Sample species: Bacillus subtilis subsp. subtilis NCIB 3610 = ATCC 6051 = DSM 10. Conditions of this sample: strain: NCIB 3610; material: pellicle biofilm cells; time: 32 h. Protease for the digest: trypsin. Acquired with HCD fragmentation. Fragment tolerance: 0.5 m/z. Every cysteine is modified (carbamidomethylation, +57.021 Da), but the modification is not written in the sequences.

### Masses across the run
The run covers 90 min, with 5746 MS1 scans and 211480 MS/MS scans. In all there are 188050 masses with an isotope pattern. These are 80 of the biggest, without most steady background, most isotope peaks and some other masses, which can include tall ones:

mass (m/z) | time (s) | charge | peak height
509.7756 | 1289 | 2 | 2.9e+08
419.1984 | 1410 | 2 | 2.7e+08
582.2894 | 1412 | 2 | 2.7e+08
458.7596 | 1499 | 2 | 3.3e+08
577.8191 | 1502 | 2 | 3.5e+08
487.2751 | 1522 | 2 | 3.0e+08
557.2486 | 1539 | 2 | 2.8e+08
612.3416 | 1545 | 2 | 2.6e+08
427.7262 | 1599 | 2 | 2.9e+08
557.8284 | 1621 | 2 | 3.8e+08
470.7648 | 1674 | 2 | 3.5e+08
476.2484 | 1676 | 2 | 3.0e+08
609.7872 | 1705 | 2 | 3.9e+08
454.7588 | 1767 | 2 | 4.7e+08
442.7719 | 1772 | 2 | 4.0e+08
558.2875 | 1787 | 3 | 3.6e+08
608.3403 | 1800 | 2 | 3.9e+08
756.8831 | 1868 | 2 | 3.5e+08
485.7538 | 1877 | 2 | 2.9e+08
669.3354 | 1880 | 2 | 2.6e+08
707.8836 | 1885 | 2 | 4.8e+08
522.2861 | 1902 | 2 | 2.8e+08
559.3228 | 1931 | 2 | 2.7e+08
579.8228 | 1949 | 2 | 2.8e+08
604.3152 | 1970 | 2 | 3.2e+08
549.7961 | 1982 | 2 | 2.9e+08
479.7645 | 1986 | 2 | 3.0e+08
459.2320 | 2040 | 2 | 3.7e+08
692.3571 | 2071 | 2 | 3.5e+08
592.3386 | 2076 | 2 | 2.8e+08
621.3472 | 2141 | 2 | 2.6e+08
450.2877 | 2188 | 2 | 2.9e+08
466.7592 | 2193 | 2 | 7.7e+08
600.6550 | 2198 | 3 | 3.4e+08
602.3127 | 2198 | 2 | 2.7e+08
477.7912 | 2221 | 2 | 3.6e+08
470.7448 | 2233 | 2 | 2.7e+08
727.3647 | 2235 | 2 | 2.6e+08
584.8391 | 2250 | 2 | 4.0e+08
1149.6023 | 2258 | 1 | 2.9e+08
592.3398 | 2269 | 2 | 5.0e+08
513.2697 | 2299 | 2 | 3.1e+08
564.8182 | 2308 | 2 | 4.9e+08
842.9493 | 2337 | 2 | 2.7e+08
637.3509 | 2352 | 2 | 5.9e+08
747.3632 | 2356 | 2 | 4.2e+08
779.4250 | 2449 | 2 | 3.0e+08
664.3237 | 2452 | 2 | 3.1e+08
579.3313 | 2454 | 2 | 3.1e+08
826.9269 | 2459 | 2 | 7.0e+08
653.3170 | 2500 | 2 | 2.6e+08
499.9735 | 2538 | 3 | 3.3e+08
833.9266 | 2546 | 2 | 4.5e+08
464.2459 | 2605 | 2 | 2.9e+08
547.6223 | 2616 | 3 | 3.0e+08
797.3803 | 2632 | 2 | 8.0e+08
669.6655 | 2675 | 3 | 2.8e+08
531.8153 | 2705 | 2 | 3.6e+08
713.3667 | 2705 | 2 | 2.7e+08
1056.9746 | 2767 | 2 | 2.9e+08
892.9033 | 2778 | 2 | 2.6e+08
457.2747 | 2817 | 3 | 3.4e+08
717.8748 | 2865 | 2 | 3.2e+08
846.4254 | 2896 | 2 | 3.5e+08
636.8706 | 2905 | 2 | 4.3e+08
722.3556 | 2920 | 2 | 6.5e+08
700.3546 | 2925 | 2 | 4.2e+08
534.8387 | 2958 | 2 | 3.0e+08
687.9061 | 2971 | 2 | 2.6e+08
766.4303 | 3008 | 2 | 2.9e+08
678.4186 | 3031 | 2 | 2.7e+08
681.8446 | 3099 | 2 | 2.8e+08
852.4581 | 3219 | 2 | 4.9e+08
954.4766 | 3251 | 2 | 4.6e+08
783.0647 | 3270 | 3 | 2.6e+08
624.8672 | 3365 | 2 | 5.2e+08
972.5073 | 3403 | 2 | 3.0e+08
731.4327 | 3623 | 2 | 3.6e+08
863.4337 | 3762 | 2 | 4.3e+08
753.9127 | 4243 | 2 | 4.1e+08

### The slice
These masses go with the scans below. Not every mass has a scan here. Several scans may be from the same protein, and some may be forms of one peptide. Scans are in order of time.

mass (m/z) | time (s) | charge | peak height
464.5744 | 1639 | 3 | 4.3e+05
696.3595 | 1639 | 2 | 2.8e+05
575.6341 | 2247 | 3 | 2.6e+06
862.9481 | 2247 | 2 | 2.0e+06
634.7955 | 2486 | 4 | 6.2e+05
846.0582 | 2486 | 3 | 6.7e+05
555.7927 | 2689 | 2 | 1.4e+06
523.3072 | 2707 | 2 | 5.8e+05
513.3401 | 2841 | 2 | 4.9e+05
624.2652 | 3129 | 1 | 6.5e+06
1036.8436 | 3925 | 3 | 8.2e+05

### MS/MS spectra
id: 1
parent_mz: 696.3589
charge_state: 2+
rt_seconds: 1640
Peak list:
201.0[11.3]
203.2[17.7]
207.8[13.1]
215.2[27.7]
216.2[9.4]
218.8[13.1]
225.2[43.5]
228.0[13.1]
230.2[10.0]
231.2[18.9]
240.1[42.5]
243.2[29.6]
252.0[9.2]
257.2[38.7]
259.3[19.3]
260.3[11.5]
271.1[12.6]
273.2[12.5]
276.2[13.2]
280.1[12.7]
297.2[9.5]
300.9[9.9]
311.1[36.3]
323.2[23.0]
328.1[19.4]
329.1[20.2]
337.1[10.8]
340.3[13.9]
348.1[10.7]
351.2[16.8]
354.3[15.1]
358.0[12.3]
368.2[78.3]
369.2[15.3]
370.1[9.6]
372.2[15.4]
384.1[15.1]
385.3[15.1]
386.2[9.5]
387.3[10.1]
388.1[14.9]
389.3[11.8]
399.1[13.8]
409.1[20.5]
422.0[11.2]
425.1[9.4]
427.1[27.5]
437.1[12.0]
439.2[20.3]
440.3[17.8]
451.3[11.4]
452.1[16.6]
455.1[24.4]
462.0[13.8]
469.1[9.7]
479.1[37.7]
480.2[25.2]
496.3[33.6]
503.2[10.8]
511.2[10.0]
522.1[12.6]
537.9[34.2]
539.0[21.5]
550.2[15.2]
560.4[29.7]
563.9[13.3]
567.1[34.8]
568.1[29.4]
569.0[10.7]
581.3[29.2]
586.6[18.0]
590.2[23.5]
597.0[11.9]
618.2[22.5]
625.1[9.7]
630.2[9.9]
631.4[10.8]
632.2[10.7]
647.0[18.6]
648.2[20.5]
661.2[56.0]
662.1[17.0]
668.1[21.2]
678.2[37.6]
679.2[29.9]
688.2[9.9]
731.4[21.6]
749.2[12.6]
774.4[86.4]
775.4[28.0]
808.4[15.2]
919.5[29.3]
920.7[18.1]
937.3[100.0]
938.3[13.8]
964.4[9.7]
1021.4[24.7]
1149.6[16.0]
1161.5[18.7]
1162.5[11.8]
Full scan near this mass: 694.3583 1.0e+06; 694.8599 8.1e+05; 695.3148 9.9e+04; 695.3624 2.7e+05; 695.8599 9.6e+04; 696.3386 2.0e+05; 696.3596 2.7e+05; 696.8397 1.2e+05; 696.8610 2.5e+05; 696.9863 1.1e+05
Ion assignments:
mz,ion
276.2,y2
503.2,y4
661.2,y6
774.4,y7
937.3,y8
537.9,y9^2
1161.5,y10
231.2,b2
455.1,b4
618.2,b5
731.4,b6
437.1,b4-H2O
427.1,a4
590.2,a5
662.1,y6 13C
775.4,y7 13C
938.3,y8 13C
1162.5,y10 13C
Possible identities: {"VMSHYLTGVQTR": "99%"}
Source protein: Assimilatory nitrate reductase catalytic subunit (nasC, P42434)

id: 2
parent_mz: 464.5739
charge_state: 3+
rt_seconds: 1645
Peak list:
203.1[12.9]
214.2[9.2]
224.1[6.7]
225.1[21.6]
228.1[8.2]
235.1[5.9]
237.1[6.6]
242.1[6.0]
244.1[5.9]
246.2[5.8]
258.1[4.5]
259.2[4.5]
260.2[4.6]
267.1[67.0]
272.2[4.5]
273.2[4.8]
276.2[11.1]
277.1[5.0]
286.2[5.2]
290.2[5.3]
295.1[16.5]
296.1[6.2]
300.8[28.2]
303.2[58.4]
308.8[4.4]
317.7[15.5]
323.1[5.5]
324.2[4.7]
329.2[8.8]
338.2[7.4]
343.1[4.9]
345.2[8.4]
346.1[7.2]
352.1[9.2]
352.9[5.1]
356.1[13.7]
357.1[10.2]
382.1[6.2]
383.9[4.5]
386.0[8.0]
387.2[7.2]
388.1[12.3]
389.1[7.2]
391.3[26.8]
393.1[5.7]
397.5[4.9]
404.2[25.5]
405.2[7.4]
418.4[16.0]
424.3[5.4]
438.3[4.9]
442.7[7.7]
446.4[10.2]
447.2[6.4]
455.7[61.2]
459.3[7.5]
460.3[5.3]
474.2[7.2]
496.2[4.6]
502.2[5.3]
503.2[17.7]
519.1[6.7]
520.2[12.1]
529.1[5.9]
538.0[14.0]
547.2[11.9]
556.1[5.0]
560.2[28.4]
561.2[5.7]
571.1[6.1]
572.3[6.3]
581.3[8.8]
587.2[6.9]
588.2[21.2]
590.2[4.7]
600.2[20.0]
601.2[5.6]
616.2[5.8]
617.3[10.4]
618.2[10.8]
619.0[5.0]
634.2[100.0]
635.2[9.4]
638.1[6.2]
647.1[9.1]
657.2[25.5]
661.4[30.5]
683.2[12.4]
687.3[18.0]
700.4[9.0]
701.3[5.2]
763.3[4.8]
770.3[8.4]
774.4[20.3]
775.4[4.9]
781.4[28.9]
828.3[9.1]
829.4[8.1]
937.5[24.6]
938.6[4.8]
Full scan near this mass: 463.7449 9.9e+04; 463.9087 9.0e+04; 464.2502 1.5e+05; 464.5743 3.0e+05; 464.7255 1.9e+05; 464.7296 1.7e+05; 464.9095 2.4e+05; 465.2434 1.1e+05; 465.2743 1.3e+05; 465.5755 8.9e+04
The same neutral mass as scan 1, in a different charge state and at about the same time. Recurring here: scan 1's b5, y2, y4, y6, y7, y8 and y9^2.
Ion assignments:
mz,ion
276.2,y2
404.2,y3
503.2,y4
560.2,y5
661.4,y6
774.4,y7
937.5,y8
538.0,y9^2
581.3,y10^2
647.1,y11^2
228.1,b4^2
618.2,b5
203.1,a2
388.1,y10^3 or y7^2
600.2,b5-H2O or b11-H2O^2
405.2,y3 13C
561.2,y5 13C
619.0,b5 13C
775.4,y7 13C
938.6,y8 13C
Possible identities: {"VMSHYLTGVQTR": "99%"}
Source protein: Assimilatory nitrate reductase catalytic subunit (nasC, P42434)

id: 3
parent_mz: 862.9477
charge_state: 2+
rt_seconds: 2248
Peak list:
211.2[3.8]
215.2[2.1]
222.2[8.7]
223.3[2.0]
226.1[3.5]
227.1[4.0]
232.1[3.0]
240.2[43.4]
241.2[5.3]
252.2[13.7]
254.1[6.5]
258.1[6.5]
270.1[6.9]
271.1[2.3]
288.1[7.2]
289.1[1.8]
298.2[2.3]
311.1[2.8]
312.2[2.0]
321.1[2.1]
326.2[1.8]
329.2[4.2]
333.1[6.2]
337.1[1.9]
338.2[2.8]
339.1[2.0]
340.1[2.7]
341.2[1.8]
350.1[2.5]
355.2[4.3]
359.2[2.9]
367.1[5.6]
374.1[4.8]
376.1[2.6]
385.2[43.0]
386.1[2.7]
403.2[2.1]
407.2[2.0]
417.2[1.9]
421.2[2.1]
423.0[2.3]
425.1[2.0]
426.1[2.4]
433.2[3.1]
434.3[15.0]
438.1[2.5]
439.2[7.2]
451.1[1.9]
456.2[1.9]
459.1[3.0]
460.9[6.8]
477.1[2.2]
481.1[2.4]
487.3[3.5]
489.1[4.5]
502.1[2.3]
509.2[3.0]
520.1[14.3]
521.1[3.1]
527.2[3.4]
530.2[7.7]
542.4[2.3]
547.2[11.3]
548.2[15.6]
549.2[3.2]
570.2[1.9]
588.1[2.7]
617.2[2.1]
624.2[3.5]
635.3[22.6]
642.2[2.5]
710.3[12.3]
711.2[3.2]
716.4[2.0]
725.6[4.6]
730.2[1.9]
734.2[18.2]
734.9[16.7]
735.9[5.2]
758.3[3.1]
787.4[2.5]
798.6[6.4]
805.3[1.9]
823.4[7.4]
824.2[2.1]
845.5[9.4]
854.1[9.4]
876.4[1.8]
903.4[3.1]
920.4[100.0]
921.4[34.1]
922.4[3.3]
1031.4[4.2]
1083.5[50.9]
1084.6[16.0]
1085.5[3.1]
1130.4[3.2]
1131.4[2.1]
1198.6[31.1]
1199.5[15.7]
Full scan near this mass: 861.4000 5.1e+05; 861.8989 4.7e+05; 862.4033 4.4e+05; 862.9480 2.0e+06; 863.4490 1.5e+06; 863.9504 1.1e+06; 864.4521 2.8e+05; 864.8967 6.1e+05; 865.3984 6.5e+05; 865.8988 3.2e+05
Ion assignments:
mz,ion
232.1,y2
333.1,y3
434.3,y4
547.2,y5
710.3,y6
823.4,y7
920.4,y8
1083.5,y9
1198.6,y10
635.3,y11^2
734.2,y13^2
258.1,b2
355.2,b3
456.2,b4
527.2,b5
642.2,b6
530.2,y5-NH3
240.2,b2-H2O
337.1,b3-H2O
338.2,b3-NH3
438.1,b4-H2O
439.2,b4-NH3
509.2,b5-H2O
624.2,b6-H2O
787.4,b7-H2O
854.1,p-H2O^2
711.2,y6 13C
824.2,y7 13C
921.4,y8 13C
1084.6,y9 13C
1199.5,y10 13C
Possible identities: {"EKPTADYPLYLTTGR": "99%"}
Source protein: Assimilatory nitrate reductase catalytic subunit (nasC, P42434)

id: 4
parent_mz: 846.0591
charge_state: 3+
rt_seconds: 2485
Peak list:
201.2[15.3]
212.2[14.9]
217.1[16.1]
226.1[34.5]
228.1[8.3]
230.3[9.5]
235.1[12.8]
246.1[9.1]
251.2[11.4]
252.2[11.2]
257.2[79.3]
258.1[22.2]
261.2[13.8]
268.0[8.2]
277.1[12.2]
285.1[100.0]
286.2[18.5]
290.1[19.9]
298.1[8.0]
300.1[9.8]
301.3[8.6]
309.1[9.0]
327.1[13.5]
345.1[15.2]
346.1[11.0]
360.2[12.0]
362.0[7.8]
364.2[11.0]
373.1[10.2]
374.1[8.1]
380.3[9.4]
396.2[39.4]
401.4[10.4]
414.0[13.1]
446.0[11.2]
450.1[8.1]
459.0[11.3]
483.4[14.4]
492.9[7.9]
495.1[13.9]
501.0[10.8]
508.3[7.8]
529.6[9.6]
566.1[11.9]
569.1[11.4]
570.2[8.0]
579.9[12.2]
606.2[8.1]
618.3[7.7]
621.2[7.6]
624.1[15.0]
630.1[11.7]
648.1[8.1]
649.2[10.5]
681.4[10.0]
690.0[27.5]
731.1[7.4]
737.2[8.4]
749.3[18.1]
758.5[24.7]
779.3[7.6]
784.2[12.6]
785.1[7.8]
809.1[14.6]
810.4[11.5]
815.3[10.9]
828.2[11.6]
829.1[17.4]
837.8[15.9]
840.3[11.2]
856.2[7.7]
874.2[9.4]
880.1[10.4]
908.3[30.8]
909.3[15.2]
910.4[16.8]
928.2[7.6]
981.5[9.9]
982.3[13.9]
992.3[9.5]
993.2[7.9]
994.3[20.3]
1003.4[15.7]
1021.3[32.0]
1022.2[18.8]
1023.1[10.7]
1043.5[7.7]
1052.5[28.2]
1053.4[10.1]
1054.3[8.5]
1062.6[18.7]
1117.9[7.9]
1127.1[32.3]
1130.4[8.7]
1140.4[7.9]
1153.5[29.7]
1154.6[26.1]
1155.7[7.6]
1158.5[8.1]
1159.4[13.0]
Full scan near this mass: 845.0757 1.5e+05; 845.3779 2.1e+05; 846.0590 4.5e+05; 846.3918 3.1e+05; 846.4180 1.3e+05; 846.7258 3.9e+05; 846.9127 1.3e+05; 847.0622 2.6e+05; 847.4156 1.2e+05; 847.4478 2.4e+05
Ion assignments:
mz,ion
290.1,y2
910.4,y7
981.5,y8
1052.5,y9
1153.5,y10
690.0,y12^2
758.5,y13^2
285.1,b2
251.2,b4^2
779.3,b6
908.3,b7
1021.3,b8
1158.5,b9
579.9,b9^2
396.2,b3-H2O
1140.4,b9-H2O
257.2,a2
1003.4,b8-H2O or b17^2
840.3,p-H2O^3
909.3,b7 13C
1022.2,b8 13C
1053.4,y9 13C
1154.6,y10 13C
Possible identities: {"HFESFMEIHPQTAATYNIEDR": "99%"}
Source protein: Assimilatory nitrate reductase catalytic subunit (nasC, P42434)

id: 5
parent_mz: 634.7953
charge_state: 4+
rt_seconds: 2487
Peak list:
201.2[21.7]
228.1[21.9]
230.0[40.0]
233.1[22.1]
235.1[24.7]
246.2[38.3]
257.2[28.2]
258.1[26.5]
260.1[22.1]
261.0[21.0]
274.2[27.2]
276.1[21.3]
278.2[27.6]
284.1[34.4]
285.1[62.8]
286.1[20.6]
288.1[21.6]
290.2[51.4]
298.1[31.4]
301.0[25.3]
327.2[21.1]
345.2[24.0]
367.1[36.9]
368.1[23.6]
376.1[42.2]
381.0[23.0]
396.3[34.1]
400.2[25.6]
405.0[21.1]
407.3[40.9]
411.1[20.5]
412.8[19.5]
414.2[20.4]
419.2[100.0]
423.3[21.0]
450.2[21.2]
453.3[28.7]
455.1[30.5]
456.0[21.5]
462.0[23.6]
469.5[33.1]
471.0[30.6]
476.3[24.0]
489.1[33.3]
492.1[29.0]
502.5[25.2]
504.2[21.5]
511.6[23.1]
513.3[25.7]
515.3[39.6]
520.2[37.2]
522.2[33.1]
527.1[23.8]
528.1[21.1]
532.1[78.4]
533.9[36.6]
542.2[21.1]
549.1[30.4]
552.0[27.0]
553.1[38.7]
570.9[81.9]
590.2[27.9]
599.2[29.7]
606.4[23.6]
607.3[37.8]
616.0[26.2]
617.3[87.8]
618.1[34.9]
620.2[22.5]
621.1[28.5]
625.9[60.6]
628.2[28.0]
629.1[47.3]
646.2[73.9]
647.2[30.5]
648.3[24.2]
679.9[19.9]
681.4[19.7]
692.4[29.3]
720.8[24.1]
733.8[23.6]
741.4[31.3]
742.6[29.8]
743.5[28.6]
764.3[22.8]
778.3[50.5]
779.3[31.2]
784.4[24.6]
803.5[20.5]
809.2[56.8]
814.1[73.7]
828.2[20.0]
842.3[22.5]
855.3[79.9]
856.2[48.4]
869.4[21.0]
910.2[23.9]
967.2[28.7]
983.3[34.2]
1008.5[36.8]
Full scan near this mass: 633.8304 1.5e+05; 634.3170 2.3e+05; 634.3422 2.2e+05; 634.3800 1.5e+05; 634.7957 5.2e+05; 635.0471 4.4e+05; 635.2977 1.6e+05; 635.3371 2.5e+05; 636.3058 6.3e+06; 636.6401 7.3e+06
Same neutral mass as scan 4, in a different charge state and at about the same time. Recurring here: that scan's b2, y2 and y7.
Ion assignments:
mz,ion
290.2,y2
419.2,y3
532.1,y4
646.2,y5
809.2,y6
910.2,y7
285.1,b2
414.2,b3
692.4,b11^2
778.3,b13^2
814.1,b14^2
257.2,a2
628.2,b10^2 or y5-H2O
647.2,y5 13C
Possible identities: {"HFESFMEIHPQTAATYNIEDR": "99%"}
Source protein: Assimilatory nitrate reductase catalytic subunit (nasC, P42434)

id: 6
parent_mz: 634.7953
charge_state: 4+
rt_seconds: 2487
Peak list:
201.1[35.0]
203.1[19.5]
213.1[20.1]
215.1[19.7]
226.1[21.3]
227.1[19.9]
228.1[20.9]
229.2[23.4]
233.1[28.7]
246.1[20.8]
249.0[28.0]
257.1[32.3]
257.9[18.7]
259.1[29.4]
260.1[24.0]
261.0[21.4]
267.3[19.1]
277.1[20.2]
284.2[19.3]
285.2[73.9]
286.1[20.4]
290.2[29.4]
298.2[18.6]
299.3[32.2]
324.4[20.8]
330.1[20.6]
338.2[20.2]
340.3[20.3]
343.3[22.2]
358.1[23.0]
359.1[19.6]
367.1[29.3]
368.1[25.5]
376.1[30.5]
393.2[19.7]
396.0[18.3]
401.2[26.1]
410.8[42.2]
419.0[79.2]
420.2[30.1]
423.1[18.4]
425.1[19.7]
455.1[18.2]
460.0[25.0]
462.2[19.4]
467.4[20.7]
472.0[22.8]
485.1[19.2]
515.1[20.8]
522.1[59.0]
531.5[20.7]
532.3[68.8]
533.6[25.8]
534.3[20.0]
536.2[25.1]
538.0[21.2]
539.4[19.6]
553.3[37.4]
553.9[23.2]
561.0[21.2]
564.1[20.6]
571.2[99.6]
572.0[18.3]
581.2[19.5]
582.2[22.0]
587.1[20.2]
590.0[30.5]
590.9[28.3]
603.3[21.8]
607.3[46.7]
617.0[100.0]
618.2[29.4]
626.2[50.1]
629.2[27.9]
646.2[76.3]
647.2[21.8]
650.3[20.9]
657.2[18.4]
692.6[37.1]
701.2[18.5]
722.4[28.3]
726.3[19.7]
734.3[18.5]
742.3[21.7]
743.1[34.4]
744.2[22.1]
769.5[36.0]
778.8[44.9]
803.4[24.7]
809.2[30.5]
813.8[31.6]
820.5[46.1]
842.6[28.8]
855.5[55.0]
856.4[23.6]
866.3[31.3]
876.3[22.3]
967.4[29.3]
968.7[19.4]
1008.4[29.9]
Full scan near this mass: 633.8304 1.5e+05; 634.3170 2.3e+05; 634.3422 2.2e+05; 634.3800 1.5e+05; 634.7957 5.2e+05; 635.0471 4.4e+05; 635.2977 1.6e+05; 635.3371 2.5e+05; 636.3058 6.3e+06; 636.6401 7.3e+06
The same precursor as scan 5 and at about the same time. Shared peaks include scan 5's b11^2, b13^2, b14^2, y2, y3, y4, y5 and y6.
Ion assignments:
mz,ion
290.2,y2
419.0,y3
532.3,y4
646.2,y5
809.2,y6
285.2,b2
692.6,b11^2
743.1,b12^2
778.8,b13^2
813.8,b14^2
257.1,a2
420.2,y3 13C
647.2,y5 13C
Possible identities: {"HFESFMEIHPQTAATYNIEDR": "99%"}
Source protein: Assimilatory nitrate reductase catalytic subunit (nasC, P42434)

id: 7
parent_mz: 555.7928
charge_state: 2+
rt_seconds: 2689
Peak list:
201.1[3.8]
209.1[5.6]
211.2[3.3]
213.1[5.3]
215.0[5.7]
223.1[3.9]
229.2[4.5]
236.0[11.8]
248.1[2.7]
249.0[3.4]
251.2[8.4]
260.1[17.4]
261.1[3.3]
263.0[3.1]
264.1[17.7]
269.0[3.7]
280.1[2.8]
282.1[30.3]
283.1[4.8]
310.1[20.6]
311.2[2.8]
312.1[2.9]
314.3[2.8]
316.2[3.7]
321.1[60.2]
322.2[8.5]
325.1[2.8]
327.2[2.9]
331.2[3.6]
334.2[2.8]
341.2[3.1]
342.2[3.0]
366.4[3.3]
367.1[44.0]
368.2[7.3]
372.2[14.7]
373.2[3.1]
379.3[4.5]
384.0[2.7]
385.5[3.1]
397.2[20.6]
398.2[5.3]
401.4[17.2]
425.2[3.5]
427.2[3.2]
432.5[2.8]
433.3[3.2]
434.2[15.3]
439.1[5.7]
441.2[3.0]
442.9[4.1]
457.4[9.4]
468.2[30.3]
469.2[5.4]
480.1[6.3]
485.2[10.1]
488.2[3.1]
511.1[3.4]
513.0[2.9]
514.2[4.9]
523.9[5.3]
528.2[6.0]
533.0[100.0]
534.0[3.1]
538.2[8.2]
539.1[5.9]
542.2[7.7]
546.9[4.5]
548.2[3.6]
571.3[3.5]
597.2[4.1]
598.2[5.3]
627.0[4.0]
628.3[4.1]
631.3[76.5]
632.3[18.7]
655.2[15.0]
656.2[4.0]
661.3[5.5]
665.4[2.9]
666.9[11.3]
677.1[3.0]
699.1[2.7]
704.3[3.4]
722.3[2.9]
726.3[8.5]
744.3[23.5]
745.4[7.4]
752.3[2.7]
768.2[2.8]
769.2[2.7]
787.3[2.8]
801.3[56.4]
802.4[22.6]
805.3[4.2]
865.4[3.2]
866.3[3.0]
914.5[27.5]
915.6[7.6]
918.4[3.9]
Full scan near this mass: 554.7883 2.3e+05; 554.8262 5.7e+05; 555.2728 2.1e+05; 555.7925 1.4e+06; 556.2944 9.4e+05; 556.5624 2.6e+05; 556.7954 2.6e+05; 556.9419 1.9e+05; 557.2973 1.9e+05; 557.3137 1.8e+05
Ion assignments: none made
Possible identities: no reliable match

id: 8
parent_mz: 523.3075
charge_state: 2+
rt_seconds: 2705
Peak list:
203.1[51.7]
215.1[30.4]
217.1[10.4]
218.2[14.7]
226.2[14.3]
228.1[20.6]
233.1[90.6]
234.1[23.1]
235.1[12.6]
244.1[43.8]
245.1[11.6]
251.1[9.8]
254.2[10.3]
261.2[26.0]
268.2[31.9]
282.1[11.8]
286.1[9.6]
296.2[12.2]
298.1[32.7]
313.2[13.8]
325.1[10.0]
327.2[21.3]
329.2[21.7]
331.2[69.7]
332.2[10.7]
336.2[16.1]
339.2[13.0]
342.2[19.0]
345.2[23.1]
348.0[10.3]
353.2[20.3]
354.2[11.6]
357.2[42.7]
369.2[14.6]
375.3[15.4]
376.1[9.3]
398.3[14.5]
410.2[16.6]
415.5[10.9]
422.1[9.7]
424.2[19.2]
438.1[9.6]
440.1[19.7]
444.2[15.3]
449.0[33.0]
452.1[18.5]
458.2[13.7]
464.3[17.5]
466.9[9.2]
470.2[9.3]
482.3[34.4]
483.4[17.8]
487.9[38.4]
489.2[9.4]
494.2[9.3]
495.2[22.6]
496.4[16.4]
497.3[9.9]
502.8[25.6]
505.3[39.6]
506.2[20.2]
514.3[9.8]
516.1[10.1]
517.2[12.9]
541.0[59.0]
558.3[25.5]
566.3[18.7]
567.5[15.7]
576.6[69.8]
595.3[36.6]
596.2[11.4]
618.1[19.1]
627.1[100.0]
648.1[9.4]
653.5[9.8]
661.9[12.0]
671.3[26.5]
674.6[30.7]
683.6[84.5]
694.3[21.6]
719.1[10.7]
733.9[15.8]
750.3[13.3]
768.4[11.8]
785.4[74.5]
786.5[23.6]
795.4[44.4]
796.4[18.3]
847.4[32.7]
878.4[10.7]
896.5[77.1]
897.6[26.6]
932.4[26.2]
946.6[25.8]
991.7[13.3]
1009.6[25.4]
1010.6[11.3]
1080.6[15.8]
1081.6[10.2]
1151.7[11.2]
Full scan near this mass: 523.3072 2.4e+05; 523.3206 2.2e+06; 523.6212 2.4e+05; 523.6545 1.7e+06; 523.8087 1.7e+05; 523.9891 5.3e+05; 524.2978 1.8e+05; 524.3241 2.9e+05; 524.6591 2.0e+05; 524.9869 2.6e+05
Ion assignments:
mz,ion
331.2,y3
444.2,y4
558.3,y5
671.3,y6
336.2,y6^2
785.4,y7
932.4,y8
466.9,y8^2
261.2,b2
768.4,y7-NH3
470.2,b4-H2O
233.1,a2
514.3,p-H2O^2
786.5,y7 13C
Possible identities: {"LFNINLPSK": "99%"}
Source protein: SPbeta prophage-derived uncharacterized protein YopI (yopI, O31929)

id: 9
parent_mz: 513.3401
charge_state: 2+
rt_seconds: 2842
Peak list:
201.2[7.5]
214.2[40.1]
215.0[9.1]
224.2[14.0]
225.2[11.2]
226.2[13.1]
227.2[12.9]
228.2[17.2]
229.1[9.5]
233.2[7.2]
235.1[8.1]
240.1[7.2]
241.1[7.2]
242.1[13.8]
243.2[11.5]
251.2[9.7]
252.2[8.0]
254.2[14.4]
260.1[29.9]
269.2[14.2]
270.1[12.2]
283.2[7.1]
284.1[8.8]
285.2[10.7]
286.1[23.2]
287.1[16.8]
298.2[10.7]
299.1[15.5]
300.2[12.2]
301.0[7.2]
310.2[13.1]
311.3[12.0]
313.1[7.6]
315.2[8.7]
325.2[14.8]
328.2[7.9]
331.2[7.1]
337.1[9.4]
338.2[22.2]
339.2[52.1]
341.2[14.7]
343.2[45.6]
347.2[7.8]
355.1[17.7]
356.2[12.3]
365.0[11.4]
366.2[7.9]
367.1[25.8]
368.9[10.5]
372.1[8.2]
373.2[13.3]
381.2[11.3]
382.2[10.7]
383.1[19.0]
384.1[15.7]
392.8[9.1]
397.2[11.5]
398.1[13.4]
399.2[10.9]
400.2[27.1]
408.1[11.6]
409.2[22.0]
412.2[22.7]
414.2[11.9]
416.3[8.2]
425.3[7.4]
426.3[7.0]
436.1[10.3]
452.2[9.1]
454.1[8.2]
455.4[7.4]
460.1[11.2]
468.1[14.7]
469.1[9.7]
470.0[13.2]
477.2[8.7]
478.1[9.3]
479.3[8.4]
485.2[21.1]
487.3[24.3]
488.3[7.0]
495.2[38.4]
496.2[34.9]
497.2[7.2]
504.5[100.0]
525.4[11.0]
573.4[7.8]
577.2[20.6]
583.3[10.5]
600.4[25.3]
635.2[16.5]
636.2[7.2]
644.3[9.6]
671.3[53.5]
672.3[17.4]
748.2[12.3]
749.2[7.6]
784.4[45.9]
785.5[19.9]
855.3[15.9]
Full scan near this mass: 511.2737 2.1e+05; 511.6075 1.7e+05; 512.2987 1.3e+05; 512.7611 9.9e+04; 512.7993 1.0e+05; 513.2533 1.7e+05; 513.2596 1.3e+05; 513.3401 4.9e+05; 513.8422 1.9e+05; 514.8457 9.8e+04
Ion assignments:
mz,ion
260.1,y2
373.2,y3
487.3,y4
600.4,y5
671.3,y6
784.4,y7
242.1,b2
355.1,b3
583.3,y5-NH3
337.1,b3-H2O
338.2,b3-NH3
409.2,b4-NH3
214.2,a2
504.5,p-H2O^2
488.3,y4 13C
672.3,y6 13C
785.5,y7 13C
Possible identities: {"QIIAINIIK": "99%"}
Source protein: SPbeta prophage-derived uncharacterized protein YopI (yopI, O31929)

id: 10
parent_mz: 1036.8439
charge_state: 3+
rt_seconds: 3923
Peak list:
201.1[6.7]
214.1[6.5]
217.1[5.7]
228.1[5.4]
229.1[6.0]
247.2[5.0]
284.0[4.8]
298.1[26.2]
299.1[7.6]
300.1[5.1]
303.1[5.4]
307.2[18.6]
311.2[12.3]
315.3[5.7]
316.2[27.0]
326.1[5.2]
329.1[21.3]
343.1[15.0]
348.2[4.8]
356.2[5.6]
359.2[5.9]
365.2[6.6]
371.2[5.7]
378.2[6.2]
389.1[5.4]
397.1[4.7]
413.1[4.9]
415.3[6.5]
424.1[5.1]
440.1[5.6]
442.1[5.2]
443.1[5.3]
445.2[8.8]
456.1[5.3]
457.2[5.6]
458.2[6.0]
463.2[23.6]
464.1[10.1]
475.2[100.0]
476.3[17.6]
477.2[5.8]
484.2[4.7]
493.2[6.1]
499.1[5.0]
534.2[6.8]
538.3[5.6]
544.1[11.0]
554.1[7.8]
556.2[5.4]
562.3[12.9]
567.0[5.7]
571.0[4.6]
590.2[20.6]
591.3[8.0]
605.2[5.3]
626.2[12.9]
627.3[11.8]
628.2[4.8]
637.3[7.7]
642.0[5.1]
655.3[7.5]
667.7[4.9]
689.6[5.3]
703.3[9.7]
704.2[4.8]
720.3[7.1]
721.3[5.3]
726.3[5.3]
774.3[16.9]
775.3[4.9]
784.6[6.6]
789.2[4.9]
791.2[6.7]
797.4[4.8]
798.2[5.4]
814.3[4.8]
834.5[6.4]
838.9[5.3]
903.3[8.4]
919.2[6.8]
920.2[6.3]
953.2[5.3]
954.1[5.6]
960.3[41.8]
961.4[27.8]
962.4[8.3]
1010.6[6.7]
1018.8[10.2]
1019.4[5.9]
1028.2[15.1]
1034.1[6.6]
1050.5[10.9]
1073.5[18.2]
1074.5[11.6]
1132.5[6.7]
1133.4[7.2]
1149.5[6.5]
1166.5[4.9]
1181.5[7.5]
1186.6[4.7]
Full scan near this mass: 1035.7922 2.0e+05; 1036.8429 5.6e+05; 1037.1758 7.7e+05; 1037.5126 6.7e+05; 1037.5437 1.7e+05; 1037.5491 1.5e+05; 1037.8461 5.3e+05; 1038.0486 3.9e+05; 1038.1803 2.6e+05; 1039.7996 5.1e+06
Ion assignments:
mz,ion
307.2,y2
378.2,y3
475.2,y4
590.2,y5
703.3,y6
774.3,y7
903.3,y8
960.3,y9
1073.5,y10
1186.6,y11
217.1,b2
316.2,b3
463.2,b4
562.3,b5
1166.5,b10
1018.8,b18^2
457.2,y4-H2O
458.2,y4-NH3
298.1,b3-H2O
445.2,b4-H2O
464.1,b4 13C
476.3,y4 13C
591.3,y5 13C
704.2,y6 13C
775.3,y7 13C
961.4,y9 13C
1074.5,y10 13C
Possible identities: {"DTVFVPIHWADAQNVNDLIGEALDPACK": "99%"}
Source protein: Assimilatory nitrate reductase catalytic subunit (nasC, P42434)

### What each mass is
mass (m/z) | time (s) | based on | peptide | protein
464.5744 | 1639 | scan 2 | VMSHYLTGVQTR | nasC
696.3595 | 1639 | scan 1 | VMSHYLTGVQTR | nasC
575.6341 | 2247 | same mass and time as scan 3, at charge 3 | EKPTADYPLYLTTGR | nasC
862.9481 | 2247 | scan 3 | EKPTADYPLYLTTGR | nasC
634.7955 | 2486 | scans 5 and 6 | HFESFMEIHPQTAATYNIEDR | nasC
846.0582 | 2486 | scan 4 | HFESFMEIHPQTAATYNIEDR | nasC
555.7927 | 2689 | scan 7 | unassigned | -
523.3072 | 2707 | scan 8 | LFNINLPSK | yopI
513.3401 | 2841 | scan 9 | QIIAINIIK | yopI
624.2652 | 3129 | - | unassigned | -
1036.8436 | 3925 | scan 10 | DTVFVPIHWADAQNVNDLIGEALDPACK | nasC

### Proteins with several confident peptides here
- Scans 1, 2, 3, 4, 5, 6 and 10: 4 peptides of Assimilatory nitrate reductase catalytic subunit (nasC, P42434). These scans cover residues 589-615, 624-644 and 669-696 of its 710 residues.
- Scans 8 and 9: 2 peptides of SPbeta prophage-derived uncharacterized protein YopI (yopI, O31929). These scans cover residues 125-142 of its 177 residues.